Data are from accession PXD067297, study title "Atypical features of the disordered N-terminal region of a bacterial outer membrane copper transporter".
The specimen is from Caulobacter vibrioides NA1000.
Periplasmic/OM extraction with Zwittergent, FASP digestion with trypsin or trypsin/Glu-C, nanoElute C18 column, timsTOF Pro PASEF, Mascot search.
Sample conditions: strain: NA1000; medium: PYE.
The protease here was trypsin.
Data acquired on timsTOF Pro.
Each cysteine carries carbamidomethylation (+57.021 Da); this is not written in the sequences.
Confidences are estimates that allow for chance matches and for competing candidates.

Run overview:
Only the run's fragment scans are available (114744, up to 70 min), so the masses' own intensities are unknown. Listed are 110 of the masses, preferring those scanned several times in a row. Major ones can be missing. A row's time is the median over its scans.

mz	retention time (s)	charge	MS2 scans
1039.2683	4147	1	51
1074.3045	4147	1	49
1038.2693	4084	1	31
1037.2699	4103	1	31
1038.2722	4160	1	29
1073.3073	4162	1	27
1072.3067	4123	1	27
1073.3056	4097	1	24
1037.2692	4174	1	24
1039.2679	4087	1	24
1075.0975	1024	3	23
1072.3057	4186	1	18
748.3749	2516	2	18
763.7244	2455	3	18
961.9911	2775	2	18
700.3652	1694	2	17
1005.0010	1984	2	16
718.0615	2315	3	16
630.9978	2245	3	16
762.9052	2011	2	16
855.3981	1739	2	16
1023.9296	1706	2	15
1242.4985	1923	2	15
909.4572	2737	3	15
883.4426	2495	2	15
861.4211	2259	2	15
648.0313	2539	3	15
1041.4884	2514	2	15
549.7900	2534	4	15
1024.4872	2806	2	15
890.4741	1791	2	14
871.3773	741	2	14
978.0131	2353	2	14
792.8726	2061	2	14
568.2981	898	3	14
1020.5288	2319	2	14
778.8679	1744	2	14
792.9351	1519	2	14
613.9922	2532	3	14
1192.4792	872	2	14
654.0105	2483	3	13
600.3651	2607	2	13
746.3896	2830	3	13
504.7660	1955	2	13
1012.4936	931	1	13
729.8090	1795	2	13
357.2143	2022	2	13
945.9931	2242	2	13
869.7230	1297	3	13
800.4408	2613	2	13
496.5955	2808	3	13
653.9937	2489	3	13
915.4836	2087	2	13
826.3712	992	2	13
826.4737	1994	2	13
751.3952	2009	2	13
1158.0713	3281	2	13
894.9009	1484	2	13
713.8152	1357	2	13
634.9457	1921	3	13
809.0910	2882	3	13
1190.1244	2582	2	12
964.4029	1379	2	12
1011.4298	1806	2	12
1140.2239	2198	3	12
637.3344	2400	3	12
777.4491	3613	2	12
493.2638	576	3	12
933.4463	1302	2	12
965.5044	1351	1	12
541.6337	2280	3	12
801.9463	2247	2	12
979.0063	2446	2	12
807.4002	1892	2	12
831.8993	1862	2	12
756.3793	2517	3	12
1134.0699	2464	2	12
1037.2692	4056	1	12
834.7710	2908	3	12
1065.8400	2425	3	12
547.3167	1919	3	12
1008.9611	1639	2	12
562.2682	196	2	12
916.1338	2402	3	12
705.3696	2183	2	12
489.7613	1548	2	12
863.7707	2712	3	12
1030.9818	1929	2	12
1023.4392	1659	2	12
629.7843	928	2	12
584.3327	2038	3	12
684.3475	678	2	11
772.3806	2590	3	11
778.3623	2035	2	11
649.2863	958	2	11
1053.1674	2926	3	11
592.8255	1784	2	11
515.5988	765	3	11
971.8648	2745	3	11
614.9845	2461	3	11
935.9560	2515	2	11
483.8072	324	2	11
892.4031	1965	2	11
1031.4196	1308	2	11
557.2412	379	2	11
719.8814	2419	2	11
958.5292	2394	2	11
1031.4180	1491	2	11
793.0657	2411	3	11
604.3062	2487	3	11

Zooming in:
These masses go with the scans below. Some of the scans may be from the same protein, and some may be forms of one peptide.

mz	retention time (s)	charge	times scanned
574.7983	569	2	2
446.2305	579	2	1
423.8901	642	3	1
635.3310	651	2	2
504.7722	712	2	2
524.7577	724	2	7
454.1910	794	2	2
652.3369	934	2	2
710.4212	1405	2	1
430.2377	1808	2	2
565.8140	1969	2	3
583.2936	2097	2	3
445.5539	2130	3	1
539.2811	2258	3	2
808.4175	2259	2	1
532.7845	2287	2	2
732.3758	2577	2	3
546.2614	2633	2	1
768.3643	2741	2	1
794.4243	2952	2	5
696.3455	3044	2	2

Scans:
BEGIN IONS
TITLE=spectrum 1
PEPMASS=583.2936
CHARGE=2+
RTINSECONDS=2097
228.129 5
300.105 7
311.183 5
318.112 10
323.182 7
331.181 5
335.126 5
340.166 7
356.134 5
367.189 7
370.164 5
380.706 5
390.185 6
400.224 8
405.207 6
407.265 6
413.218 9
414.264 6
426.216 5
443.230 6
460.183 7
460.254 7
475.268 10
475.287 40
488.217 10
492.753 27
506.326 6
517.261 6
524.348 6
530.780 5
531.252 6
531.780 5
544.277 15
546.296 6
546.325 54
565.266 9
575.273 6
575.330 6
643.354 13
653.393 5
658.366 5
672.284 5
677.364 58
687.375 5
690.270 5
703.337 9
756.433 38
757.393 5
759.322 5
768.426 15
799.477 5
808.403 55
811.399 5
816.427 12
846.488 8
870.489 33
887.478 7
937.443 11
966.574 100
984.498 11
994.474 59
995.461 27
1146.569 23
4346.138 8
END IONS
Proposed peptide: GLGEMMASQLK as its M+1 isotope (0.99)
From: DNA topoisomerase 4 subunit B (parE, O54479)
Identified fragments: 318.11 internal-GEM; 475.29 y4; 488.22 b5; 546.33 y5; 672.28 b7-H2O; 677.36 y6; 759.32 b8-H2O; 808.40 y7; 937.44 y8; 994.47 y9

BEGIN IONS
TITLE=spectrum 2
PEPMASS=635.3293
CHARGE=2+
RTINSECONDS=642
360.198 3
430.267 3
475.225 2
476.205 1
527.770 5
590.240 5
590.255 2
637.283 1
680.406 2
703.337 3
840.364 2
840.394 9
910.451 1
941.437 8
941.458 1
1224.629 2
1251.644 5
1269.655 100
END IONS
Proposed peptide: SKLTHIDDQGR (0.99)
From: Cyclic pyranopterin monophosphate synthase (moaC, B8GWX1)
Identified fragments: 360.20 y3; 430.27 b4; 475.23 y4; 527.77 y9++; 590.26 y5; 680.41 b6; 703.34 y6; 840.39 y7; 910.45 b8; 941.44 y8; 1269.66 p

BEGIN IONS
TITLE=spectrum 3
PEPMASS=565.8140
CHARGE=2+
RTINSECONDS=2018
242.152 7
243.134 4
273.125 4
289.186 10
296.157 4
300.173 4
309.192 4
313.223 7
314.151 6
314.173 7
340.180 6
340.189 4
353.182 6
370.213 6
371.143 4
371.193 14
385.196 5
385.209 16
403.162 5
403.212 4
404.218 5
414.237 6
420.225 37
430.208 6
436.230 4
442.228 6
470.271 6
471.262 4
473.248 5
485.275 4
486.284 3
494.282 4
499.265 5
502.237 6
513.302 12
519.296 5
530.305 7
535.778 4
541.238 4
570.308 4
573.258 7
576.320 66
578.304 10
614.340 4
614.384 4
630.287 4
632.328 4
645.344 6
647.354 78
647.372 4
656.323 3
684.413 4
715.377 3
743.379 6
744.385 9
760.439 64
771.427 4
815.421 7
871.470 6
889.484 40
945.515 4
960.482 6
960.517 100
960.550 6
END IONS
Proposed peptide: AVAELAGVMAAK (0.80) or AVAEIAGVMAAK (0.20)
These differ only by I and L, which have the same mass.
From: Cyclic pyranopterin monophosphate synthase (moaC, B8GWX1)
Identified fragments (first sequence): 242.15 b3; 243.13 internal-EL; 289.19 y3; 314.17 internal-AEL; 353.18 b4-H2O; 371.19 b4; 385.21 internal-AELA; 420.23 y4; 519.30 y5; 530.31 y11++; 576.32 y6; 647.35 y7; 760.44 y8; 871.47 y9-H2O; 889.48 y9; 960.52 y10

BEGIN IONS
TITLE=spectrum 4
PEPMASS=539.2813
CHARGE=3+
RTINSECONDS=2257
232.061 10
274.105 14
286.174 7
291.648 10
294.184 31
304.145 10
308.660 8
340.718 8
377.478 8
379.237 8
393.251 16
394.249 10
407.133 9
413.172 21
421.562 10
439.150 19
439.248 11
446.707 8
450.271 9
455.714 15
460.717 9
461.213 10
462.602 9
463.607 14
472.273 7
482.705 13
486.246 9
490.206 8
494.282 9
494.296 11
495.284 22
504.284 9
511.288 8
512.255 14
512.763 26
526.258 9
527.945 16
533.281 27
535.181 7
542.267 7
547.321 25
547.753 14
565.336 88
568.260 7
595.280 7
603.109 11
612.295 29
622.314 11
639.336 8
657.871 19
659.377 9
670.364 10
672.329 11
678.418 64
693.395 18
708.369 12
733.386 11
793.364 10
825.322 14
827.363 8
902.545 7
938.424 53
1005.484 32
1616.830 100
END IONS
Proposed peptide: DDAHKEELLATVFK (0.99)
From: DNA topoisomerase 4 subunit B (parE, O54479)
Identified fragments: 274.11 a3; 286.17 internal-LAT; 294.18 y2; 393.25 y3; 413.17 b7++; 439.15 b4; 460.72 b8-H2O++; 494.30 y4; 526.26 b9++; 533.28 p-H2O+++; 547.32 y5-H2O; 565.34 y5; 612.30 b11++; 657.87 y11++; 678.42 y6; 693.40 y12++; 825.32 b7; 902.55 y8-H2O; 938.42 b8

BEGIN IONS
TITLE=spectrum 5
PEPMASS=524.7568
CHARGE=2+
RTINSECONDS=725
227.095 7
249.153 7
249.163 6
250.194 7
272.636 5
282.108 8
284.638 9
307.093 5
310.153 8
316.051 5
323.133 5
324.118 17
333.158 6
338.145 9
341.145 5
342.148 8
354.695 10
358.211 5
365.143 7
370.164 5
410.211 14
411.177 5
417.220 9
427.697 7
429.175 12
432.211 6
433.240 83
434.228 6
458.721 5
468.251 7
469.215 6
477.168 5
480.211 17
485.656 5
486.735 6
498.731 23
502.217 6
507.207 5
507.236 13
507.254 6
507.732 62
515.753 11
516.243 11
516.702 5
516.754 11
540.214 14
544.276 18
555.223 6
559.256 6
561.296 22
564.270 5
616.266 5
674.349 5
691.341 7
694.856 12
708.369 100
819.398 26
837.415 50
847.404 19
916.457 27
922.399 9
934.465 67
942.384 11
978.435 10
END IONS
Proposed peptide: NPEFQGQTK (0.99)
From: DNA topoisomerase 4 subunit B (parE, O54479)
Identified fragments: 272.64 y5-NH3++; 323.13 b3-H2O; 324.12 b3-NH3; 341.15 b3; 358.21 y3-H2O; 410.21 y7-H2O++; 433.24 y4; 458.72 y8-H2O++; 515.75 p-H2O++; 516.24 p-NH3++; 544.28 y5-NH3; 561.30 y5; 616.27 b5; 691.34 y6-NH3; 708.37 y6; 819.40 y7-H2O; 837.42 y7; 916.46 y8-H2O; 934.47 y8

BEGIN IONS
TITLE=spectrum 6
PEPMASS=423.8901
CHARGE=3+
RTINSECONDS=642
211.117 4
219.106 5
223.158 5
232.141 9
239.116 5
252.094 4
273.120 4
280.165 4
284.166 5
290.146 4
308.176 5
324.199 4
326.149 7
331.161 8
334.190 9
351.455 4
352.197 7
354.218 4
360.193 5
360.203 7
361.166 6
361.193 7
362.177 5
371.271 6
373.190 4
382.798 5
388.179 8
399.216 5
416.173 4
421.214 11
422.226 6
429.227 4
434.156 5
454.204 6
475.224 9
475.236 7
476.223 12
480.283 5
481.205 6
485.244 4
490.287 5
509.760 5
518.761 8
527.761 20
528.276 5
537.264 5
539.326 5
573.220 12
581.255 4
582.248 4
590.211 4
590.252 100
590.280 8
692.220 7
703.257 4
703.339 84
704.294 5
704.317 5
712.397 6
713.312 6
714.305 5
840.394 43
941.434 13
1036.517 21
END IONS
Same neutral mass as scan 2, at another charge and at about the same time. Shared peaks include scan 2's y3, y4, y5, y6, y7, y8 and y9++.
Proposed peptide: SKLTHIDDQGR (0.99)
From: Cyclic pyranopterin monophosphate synthase (moaC, B8GWX1)
Identified fragments: 232.14 y2; 284.17 b5++; 352.20 internal-LTH; 360.20 y3; 475.22 y4; 481.21 internal-HIDD; 518.76 y9-H2O++; 527.76 y9++; 573.22 y5-NH3; 590.25 y5; 703.34 y6; 840.39 y7; 941.43 y8; 1036.52 y9-H2O

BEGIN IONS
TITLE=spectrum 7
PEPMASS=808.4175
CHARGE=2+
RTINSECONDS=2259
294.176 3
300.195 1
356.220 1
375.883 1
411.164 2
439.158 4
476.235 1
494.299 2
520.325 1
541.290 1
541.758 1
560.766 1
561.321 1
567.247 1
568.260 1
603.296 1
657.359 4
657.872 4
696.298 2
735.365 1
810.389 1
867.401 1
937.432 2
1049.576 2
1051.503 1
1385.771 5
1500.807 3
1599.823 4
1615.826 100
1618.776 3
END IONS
The same neutral mass as scan 4, at another charge and at about the same time. Shared peaks include that scan's b4, y2, y4 and y11++.
Proposed peptide: DDAHKEELLATVFK (0.99)
From: DNA topoisomerase 4 subunit B (parE, O54479)
Identified fragments: 294.18 y2; 411.16 a4; 439.16 b4; 494.30 y4; 567.25 b5; 603.30 b11-H2O++; 657.87 y11++; 696.30 b6; 735.37 b13++; 1049.58 y9; 1051.50 b9; 1385.77 y12; 1500.81 y13; 1615.83 p

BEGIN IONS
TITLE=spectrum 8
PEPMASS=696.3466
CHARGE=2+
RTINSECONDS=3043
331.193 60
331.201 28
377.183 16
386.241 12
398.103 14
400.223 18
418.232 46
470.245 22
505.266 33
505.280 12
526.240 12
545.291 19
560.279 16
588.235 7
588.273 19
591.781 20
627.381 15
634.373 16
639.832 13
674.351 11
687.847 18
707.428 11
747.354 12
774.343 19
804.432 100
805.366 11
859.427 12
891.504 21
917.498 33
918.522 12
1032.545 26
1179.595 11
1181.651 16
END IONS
Proposed peptide: DPFDLWLSSSPK (0.99)
From: DNA topoisomerase 4 subunit B (parE, O54479)
Identified fragments: 331.20 y3; 400.22 y4-H2O; 418.23 y4; 505.27 y5; 560.28 a5; 588.27 b5; 687.85 p-NH3++; 774.34 b6; 804.43 y7; 917.50 y8; 1032.55 y9; 1179.60 y10

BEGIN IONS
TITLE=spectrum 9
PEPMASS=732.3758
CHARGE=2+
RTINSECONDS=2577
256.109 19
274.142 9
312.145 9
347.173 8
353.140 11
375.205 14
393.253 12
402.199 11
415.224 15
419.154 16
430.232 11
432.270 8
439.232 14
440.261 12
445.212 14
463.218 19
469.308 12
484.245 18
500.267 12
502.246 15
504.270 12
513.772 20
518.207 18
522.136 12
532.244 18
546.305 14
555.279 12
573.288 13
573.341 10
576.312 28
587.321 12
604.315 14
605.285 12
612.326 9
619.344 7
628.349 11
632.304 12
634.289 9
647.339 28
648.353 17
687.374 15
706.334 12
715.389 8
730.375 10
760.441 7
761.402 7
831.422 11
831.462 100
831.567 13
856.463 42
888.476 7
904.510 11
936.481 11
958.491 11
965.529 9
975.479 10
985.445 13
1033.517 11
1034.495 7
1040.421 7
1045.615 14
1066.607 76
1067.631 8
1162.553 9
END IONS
Proposed peptide: MSAETLALAISGSGR (0.90)
From: Cyclic pyranopterin monophosphate synthase (moaC, B8GWX1)
Identified fragments: 419.15 b4; 445.21 y5-H2O; 463.22 y5; 576.31 y6; 647.34 y7; 760.44 y8; 831.46 y9; 1045.62 y11

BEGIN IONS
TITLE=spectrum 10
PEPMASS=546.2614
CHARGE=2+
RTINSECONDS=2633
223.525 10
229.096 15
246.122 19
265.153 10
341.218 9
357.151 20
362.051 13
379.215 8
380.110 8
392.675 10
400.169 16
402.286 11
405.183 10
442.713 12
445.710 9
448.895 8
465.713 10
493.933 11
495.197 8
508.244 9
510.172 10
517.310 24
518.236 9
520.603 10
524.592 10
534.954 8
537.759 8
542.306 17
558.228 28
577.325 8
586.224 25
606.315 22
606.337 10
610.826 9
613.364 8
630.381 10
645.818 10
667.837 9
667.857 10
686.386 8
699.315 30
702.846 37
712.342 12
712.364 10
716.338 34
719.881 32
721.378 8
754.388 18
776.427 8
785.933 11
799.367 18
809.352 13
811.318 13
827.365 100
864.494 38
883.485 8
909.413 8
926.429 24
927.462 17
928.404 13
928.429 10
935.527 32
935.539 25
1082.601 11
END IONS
Proposed peptide: DGFEHLQVF (0.95)
From: DNA topoisomerase 4 subunit B (parE, O54479)
Identified fragments: 265.15 y2; 341.22 internal-LQV; 405.18 b7-H2O++; 558.23 a5; 586.22 b5; 699.32 b6; 754.39 y6-H2O; 799.37 a7; 809.35 b7-H2O; 827.37 b7; 909.41 b8-NH3; 926.43 b8

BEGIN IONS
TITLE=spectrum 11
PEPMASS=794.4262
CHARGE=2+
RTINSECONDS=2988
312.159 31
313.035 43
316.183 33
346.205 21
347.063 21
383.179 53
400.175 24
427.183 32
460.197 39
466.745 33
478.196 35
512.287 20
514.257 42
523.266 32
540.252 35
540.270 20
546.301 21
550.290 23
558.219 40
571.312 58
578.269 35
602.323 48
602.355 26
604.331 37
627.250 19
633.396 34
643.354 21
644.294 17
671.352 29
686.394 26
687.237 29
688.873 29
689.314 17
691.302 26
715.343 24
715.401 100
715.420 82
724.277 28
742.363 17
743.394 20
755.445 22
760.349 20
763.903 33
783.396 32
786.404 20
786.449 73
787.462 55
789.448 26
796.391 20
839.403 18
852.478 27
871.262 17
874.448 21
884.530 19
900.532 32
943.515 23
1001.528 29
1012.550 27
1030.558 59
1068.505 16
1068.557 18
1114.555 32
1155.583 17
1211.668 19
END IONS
Proposed peptide: ELSDLMLALGAQAGAK (0.90)
From: DNA topoisomerase 4 subunit B (parE, O54479)
Identified fragments: 312.16 b3-H2O; 346.21 y4; 427.18 b4-H2O; 540.27 b5-H2O; 602.32 y7; 689.31 b6; 715.40 y8; 786.45 y9; 1030.56 y11; 1114.56 b11

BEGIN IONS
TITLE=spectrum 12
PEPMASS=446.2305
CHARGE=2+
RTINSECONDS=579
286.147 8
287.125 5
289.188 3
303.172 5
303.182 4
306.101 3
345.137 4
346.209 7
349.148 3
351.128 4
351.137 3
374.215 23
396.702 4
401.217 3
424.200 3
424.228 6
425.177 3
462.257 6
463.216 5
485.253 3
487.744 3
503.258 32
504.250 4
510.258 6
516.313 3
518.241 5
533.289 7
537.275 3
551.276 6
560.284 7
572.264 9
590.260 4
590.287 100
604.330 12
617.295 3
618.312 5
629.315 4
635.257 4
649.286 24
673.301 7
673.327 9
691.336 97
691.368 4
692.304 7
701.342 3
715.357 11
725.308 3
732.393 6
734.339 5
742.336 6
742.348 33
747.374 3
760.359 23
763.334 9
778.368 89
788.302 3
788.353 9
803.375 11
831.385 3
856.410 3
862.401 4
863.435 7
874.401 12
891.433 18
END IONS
Proposed peptide: LSTSEAQR (0.99)
From: DNA topoisomerase 4 subunit B (parE, O54479)
Identified fragments: 286.15 y2-NH3; 303.18 y2; 374.22 y3; 485.25 y4-H2O; 503.26 y4; 518.24 b5; 590.29 y5; 673.33 y6-H2O; 691.34 y6; 760.36 y7-H2O; 778.37 y7
Probable co-eluting peptide: KQDRYEAVGAAK, 3+, precursor 445.91. Ions: 289.19 y3; 346.21 y4; 516.31 y6; 891.43 b7

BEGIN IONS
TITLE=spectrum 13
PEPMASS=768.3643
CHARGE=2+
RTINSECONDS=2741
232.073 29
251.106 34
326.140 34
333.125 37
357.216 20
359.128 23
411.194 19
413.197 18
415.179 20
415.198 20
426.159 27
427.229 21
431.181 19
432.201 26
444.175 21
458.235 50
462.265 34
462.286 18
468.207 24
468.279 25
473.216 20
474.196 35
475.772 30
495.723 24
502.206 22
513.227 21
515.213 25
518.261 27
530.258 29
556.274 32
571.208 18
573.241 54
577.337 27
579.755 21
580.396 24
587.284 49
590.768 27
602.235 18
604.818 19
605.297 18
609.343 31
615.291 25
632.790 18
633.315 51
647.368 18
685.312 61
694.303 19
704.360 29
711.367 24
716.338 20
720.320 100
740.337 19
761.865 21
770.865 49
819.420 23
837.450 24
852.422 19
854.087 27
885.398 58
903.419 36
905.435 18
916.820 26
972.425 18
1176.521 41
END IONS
Proposed peptide: IQENAEFASADLDL (0.80) or another sequence or form (0.20)
From: DNA topoisomerase 4 subunit B (parE, O54479), if the peptide is right
Identified fragments: 444.18 internal-ENAE; 468.21 b4-NH3; 556.27 b5; 615.29 y6-H2O; 633.32 y6; 685.31 b6; 704.36 y7; 885.40 b8-H2O; 903.42 b8; 972.43 b9-H2O; 1176.52 b11

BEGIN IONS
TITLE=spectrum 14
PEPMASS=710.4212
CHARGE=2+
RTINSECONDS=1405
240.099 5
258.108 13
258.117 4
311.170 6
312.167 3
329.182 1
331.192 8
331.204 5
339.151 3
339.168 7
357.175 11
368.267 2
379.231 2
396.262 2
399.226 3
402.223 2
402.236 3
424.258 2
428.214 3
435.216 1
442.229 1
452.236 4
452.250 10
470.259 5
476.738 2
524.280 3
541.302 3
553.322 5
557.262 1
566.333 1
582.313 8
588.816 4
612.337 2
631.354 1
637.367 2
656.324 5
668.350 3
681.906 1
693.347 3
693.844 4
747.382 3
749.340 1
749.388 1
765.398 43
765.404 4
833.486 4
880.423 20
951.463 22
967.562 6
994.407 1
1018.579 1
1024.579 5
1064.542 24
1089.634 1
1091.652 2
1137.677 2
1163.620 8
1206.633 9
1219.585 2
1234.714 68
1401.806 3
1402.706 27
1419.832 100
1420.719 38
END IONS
Proposed peptide: GKPLGPIQQVAPSK (0.99)
From: DNA topoisomerase 4 subunit B (parE, O54479)
Identified fragments: 331.19 y3; 368.27 a4; 379.23 b4-NH3; 396.26 b4; 402.24 y4; 612.34 y6-NH3; 637.37 b13++; 681.91 y13++; 967.56 y9; 1024.58 y10; 1089.63 b11; 1137.68 y11; 1234.71 y12; 1419.83 p
Probable co-eluting peptide: EQVLADPDQLHR, 2+, precursor 710.86. Ions: 258.11 b2; 357.18 b3; 470.26 b4; 541.30 b5; 553.32 y4; 656.32 b6; 668.35 y5; 765.40 y6; 880.42 y7; 951.46 y8; 1064.54 y9; 1163.62 y10

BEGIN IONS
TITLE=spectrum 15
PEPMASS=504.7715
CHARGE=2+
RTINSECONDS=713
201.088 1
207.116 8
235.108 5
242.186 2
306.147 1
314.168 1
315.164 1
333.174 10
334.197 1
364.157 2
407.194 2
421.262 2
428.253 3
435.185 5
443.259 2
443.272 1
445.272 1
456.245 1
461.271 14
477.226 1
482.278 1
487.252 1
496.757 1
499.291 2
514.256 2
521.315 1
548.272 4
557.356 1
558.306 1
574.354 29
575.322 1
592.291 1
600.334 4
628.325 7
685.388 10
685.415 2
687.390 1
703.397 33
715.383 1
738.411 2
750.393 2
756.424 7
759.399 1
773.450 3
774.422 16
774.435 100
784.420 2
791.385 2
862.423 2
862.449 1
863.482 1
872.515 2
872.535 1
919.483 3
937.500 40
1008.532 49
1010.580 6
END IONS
Proposed peptide: AYAELKGEK (0.99)
From: DNA topoisomerase 4 subunit B (parE, O54479)
Identified fragments: 201.09 internal-AE; 207.12 a2; 235.11 b2; 242.19 internal-LK; 306.15 b3; 314.17 internal-AEL; 315.16 y3-H2O; 333.17 y3; 407.19 a4; 428.25 internal-ELKG; 435.19 b4; 443.26 y4-H2O; 461.27 y4; 548.27 b5; 574.35 y5; 685.39 y6-H2O; 703.40 y6; 715.38 b7-H2O; 756.42 y7-H2O; 774.44 y7; 862.42 b8; 919.48 y8-H2O; 937.50 y8; 1008.53 p

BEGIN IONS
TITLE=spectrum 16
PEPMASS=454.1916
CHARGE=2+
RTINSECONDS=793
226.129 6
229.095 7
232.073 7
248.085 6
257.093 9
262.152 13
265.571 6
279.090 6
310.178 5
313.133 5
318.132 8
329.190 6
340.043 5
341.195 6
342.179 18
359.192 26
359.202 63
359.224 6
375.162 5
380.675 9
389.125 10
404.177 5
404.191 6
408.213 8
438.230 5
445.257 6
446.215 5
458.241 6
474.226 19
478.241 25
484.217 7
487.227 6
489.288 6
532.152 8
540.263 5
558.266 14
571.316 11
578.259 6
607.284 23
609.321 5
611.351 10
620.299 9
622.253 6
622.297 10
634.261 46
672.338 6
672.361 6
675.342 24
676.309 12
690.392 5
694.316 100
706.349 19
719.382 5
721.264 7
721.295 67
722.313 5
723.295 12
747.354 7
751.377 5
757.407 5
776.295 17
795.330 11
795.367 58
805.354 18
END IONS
Proposed peptide: WSCDPSR (0.99)
From: DNA topoisomerase 4 subunit B (parE, O54479)
Identified fragments: 262.15 y2; 341.20 y3-H2O; 342.18 y3-NH3; 359.20 y3; 474.23 y4; 634.26 y5; 721.30 y6

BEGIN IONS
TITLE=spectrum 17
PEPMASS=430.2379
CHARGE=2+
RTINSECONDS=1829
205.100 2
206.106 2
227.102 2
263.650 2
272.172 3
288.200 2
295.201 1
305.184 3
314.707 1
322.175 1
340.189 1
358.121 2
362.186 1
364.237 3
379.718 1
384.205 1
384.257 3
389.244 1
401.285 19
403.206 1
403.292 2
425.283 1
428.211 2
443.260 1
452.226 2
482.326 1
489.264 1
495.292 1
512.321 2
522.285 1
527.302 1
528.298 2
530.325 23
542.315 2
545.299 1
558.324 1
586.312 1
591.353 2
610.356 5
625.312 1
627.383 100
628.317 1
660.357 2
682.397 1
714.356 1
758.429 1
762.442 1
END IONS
Proposed peptide: TMPELIR (0.99)
From: DNA topoisomerase 4 subunit B (parE, O54479)
Identified fragments: 205.10 a2; 227.10 internal-PE; 288.20 y2; 305.18 y5-H2O++; 322.18 internal-PEL-H2O; 340.19 internal-PEL; 379.72 y6++; 384.26 y3-NH3; 401.29 y3; 512.32 y4-H2O; 530.33 y4; 610.36 y5-NH3; 627.38 y5; 758.43 y6

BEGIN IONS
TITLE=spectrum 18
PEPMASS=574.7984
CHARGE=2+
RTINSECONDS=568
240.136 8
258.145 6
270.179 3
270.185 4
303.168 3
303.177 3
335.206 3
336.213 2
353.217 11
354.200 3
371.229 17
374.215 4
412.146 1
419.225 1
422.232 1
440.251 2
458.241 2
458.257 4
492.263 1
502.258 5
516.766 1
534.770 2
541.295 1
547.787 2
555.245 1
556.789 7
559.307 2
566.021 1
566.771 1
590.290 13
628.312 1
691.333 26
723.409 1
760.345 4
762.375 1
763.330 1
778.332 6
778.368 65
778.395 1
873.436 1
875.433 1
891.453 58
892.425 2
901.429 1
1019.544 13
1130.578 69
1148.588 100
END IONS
Against scan 12, the neutral mass is about 257.14 Da heavier. Recurring here: scan 12's y2, y3, y5, y6 and y7.
Proposed peptide: EKLSTSEAQR (0.99)
From: DNA topoisomerase 4 subunit B (parE, O54479)
Identified fragments: 240.14 b2-H2O; 258.15 b2; 303.18 y2; 353.22 b3-H2O; 354.20 b3-NH3; 371.23 b3; 374.22 y3; 440.25 b4-H2O; 458.26 b4; 541.30 b5-H2O; 559.31 b5; 590.29 y5; 691.33 y6; 760.35 y7-H2O; 778.37 y7; 873.44 y8-H2O; 891.45 y8; 1019.54 y9; 1148.59 p

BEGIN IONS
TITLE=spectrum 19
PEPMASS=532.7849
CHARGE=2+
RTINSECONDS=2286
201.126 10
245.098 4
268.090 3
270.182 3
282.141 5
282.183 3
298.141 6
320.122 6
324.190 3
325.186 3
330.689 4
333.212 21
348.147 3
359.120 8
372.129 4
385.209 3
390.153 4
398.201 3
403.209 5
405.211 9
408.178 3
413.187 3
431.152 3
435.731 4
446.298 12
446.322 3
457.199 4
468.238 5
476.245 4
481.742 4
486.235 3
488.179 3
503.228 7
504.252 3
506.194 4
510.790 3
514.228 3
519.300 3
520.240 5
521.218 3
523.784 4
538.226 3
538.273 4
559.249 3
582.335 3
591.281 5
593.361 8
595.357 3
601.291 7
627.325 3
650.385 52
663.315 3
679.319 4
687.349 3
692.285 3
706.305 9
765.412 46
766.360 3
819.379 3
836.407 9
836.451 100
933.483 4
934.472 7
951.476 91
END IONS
Proposed peptide: LDADGFLSVK (0.99)
From: DNA topoisomerase 4 subunit B (parE, O54479)
Identified fragments: 201.13 a2; 282.14 b3-H2O; 320.12 internal-DGF; 333.21 y3; 359.12 internal-DADG; 405.21 internal-GFLS; 446.30 y4; 476.25 y9++; 523.78 p-H2O++; 593.36 y5; 650.39 y6; 765.41 y7; 819.38 b8; 836.45 y8; 951.48 y9

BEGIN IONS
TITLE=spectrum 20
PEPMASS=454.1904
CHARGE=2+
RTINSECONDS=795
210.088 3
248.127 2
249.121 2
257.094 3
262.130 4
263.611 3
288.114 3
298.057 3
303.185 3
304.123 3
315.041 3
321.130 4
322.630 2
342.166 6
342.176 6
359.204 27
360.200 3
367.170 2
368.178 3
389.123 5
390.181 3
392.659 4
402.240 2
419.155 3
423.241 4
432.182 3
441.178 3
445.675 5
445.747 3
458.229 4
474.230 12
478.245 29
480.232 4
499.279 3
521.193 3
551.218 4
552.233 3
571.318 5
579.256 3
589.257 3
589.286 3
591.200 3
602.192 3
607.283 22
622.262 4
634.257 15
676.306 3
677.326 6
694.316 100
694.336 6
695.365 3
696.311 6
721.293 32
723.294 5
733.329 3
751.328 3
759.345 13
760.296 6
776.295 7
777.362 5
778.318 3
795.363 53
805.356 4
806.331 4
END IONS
Same precursor as scan 16 and at about the same time. Recurring here: scan 16's y3, y4, y5 and y6.
Proposed peptide: WSCDPSR (0.99)
From: DNA topoisomerase 4 subunit B (parE, O54479)
Identified fragments: 342.18 y3-NH3; 359.20 y3; 445.68 p-NH3++; 474.23 y4; 634.26 y5; 721.29 y6

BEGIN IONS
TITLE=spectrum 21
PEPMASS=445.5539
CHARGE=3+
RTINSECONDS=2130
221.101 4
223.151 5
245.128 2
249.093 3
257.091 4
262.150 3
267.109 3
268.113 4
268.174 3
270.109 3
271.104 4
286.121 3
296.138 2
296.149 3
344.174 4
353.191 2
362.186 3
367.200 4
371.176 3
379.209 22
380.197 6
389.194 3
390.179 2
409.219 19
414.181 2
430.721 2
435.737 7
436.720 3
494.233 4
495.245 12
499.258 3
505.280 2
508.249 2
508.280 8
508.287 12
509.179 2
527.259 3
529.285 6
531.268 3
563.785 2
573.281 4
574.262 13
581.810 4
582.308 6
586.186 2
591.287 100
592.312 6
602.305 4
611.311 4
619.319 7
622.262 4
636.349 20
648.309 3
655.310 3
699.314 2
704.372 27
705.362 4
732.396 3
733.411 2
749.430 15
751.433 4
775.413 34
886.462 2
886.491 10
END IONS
Proposed peptide: DGFEHLQVFSR (0.99)
From: DNA topoisomerase 4 subunit B (parE, O54479)
Identified fragments: 245.13 y2-NH3; 262.15 y2; 409.22 y3; 414.18 b7++; 499.26 y8-H2O++; 508.25 internal-EHLQ; 508.29 y4; 527.26 internal-FEHL; 573.28 y9-NH3++; 581.81 y9++; 619.32 y5-NH3; 636.35 y5; 699.31 b6; 732.40 y6-NH3; 749.43 y6; 886.49 y7
Probable co-eluting peptide: IALPDGFR, 2+, precursor 444.75. Ions: 379.21 y3; 494.23 y4; 591.29 y5; 704.37 y6; 775.41 y7

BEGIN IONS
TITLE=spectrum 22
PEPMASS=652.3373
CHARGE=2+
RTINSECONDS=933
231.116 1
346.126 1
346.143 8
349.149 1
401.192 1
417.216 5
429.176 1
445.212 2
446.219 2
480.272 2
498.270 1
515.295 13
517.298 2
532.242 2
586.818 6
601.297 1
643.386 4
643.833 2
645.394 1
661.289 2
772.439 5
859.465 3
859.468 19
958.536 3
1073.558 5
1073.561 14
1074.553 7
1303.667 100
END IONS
Proposed peptide: MVDVSEKPATAR (0.99)
From: Cyclic pyranopterin monophosphate synthase (moaC, B8GWX1)
Identified fragments: 231.12 b2; 346.14 b3; 417.22 a4; 445.21 b4; 498.27 y5-NH3; 515.30 y5; 532.24 b5; 586.82 y11++; 643.39 y6; 643.83 p-NH3++; 661.29 b6; 772.44 y7; 859.47 y8; 958.54 y9; 1073.56 y10; 1303.67 p

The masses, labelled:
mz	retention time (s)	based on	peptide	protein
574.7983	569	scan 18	EKLSTSEAQR	parE
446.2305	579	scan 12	LSTSEAQR	parE
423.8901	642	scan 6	SKLTHIDDQGR	moaC
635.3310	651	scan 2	SKLTHIDDQGR	moaC
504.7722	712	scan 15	AYAELKGEK	parE
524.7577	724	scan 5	NPEFQGQTK	parE
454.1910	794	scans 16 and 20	WSCDPSR	parE
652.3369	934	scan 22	MVDVSEKPATAR	moaC
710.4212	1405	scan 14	GKPLGPIQQVAPSK	parE
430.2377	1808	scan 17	TMPELIR	parE
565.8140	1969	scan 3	AVAELAGVMAAK (I or L uncertain)	moaC
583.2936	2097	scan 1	GLGEMMASQLK as its M+1 isotope	parE
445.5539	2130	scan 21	DGFEHLQVFSR	parE
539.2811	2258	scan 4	DDAHKEELLATVFK	parE
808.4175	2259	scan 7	DDAHKEELLATVFK	parE
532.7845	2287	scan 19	LDADGFLSVK	parE
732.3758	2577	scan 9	MSAETLALAISGSGR	moaC
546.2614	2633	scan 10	DGFEHLQVF	parE
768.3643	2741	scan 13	IQENAEFASADLDL (uncertain)	parE, if the peptide is right
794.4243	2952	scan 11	ELSDLMLALGAQAGAK	parE
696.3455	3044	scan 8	DPFDLWLSSSPK	parE

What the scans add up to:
- Scans 1, 4, 5, 7, 8, 10, 11, 12, 14, 15, 16, 17, 18, 19, 20 and 21: 14 peptides of DNA topoisomerase 4 subunit B (parE, O54479). These scans cover residues 112-121, 187-211, 255-261, 357-365, 389-407, 415-426, 525-540, 575-581, 606-619 and 630-640 of its 695 residues. Scan 13 may belong here too.
- Scans 2, 3, 6, 9 and 22: 4 peptides of Cyclic pyranopterin monophosphate synthase (moaC, B8GWX1). These scans cover residues 2-12, 15-26, 36-50 and 56-67 of its 158 residues.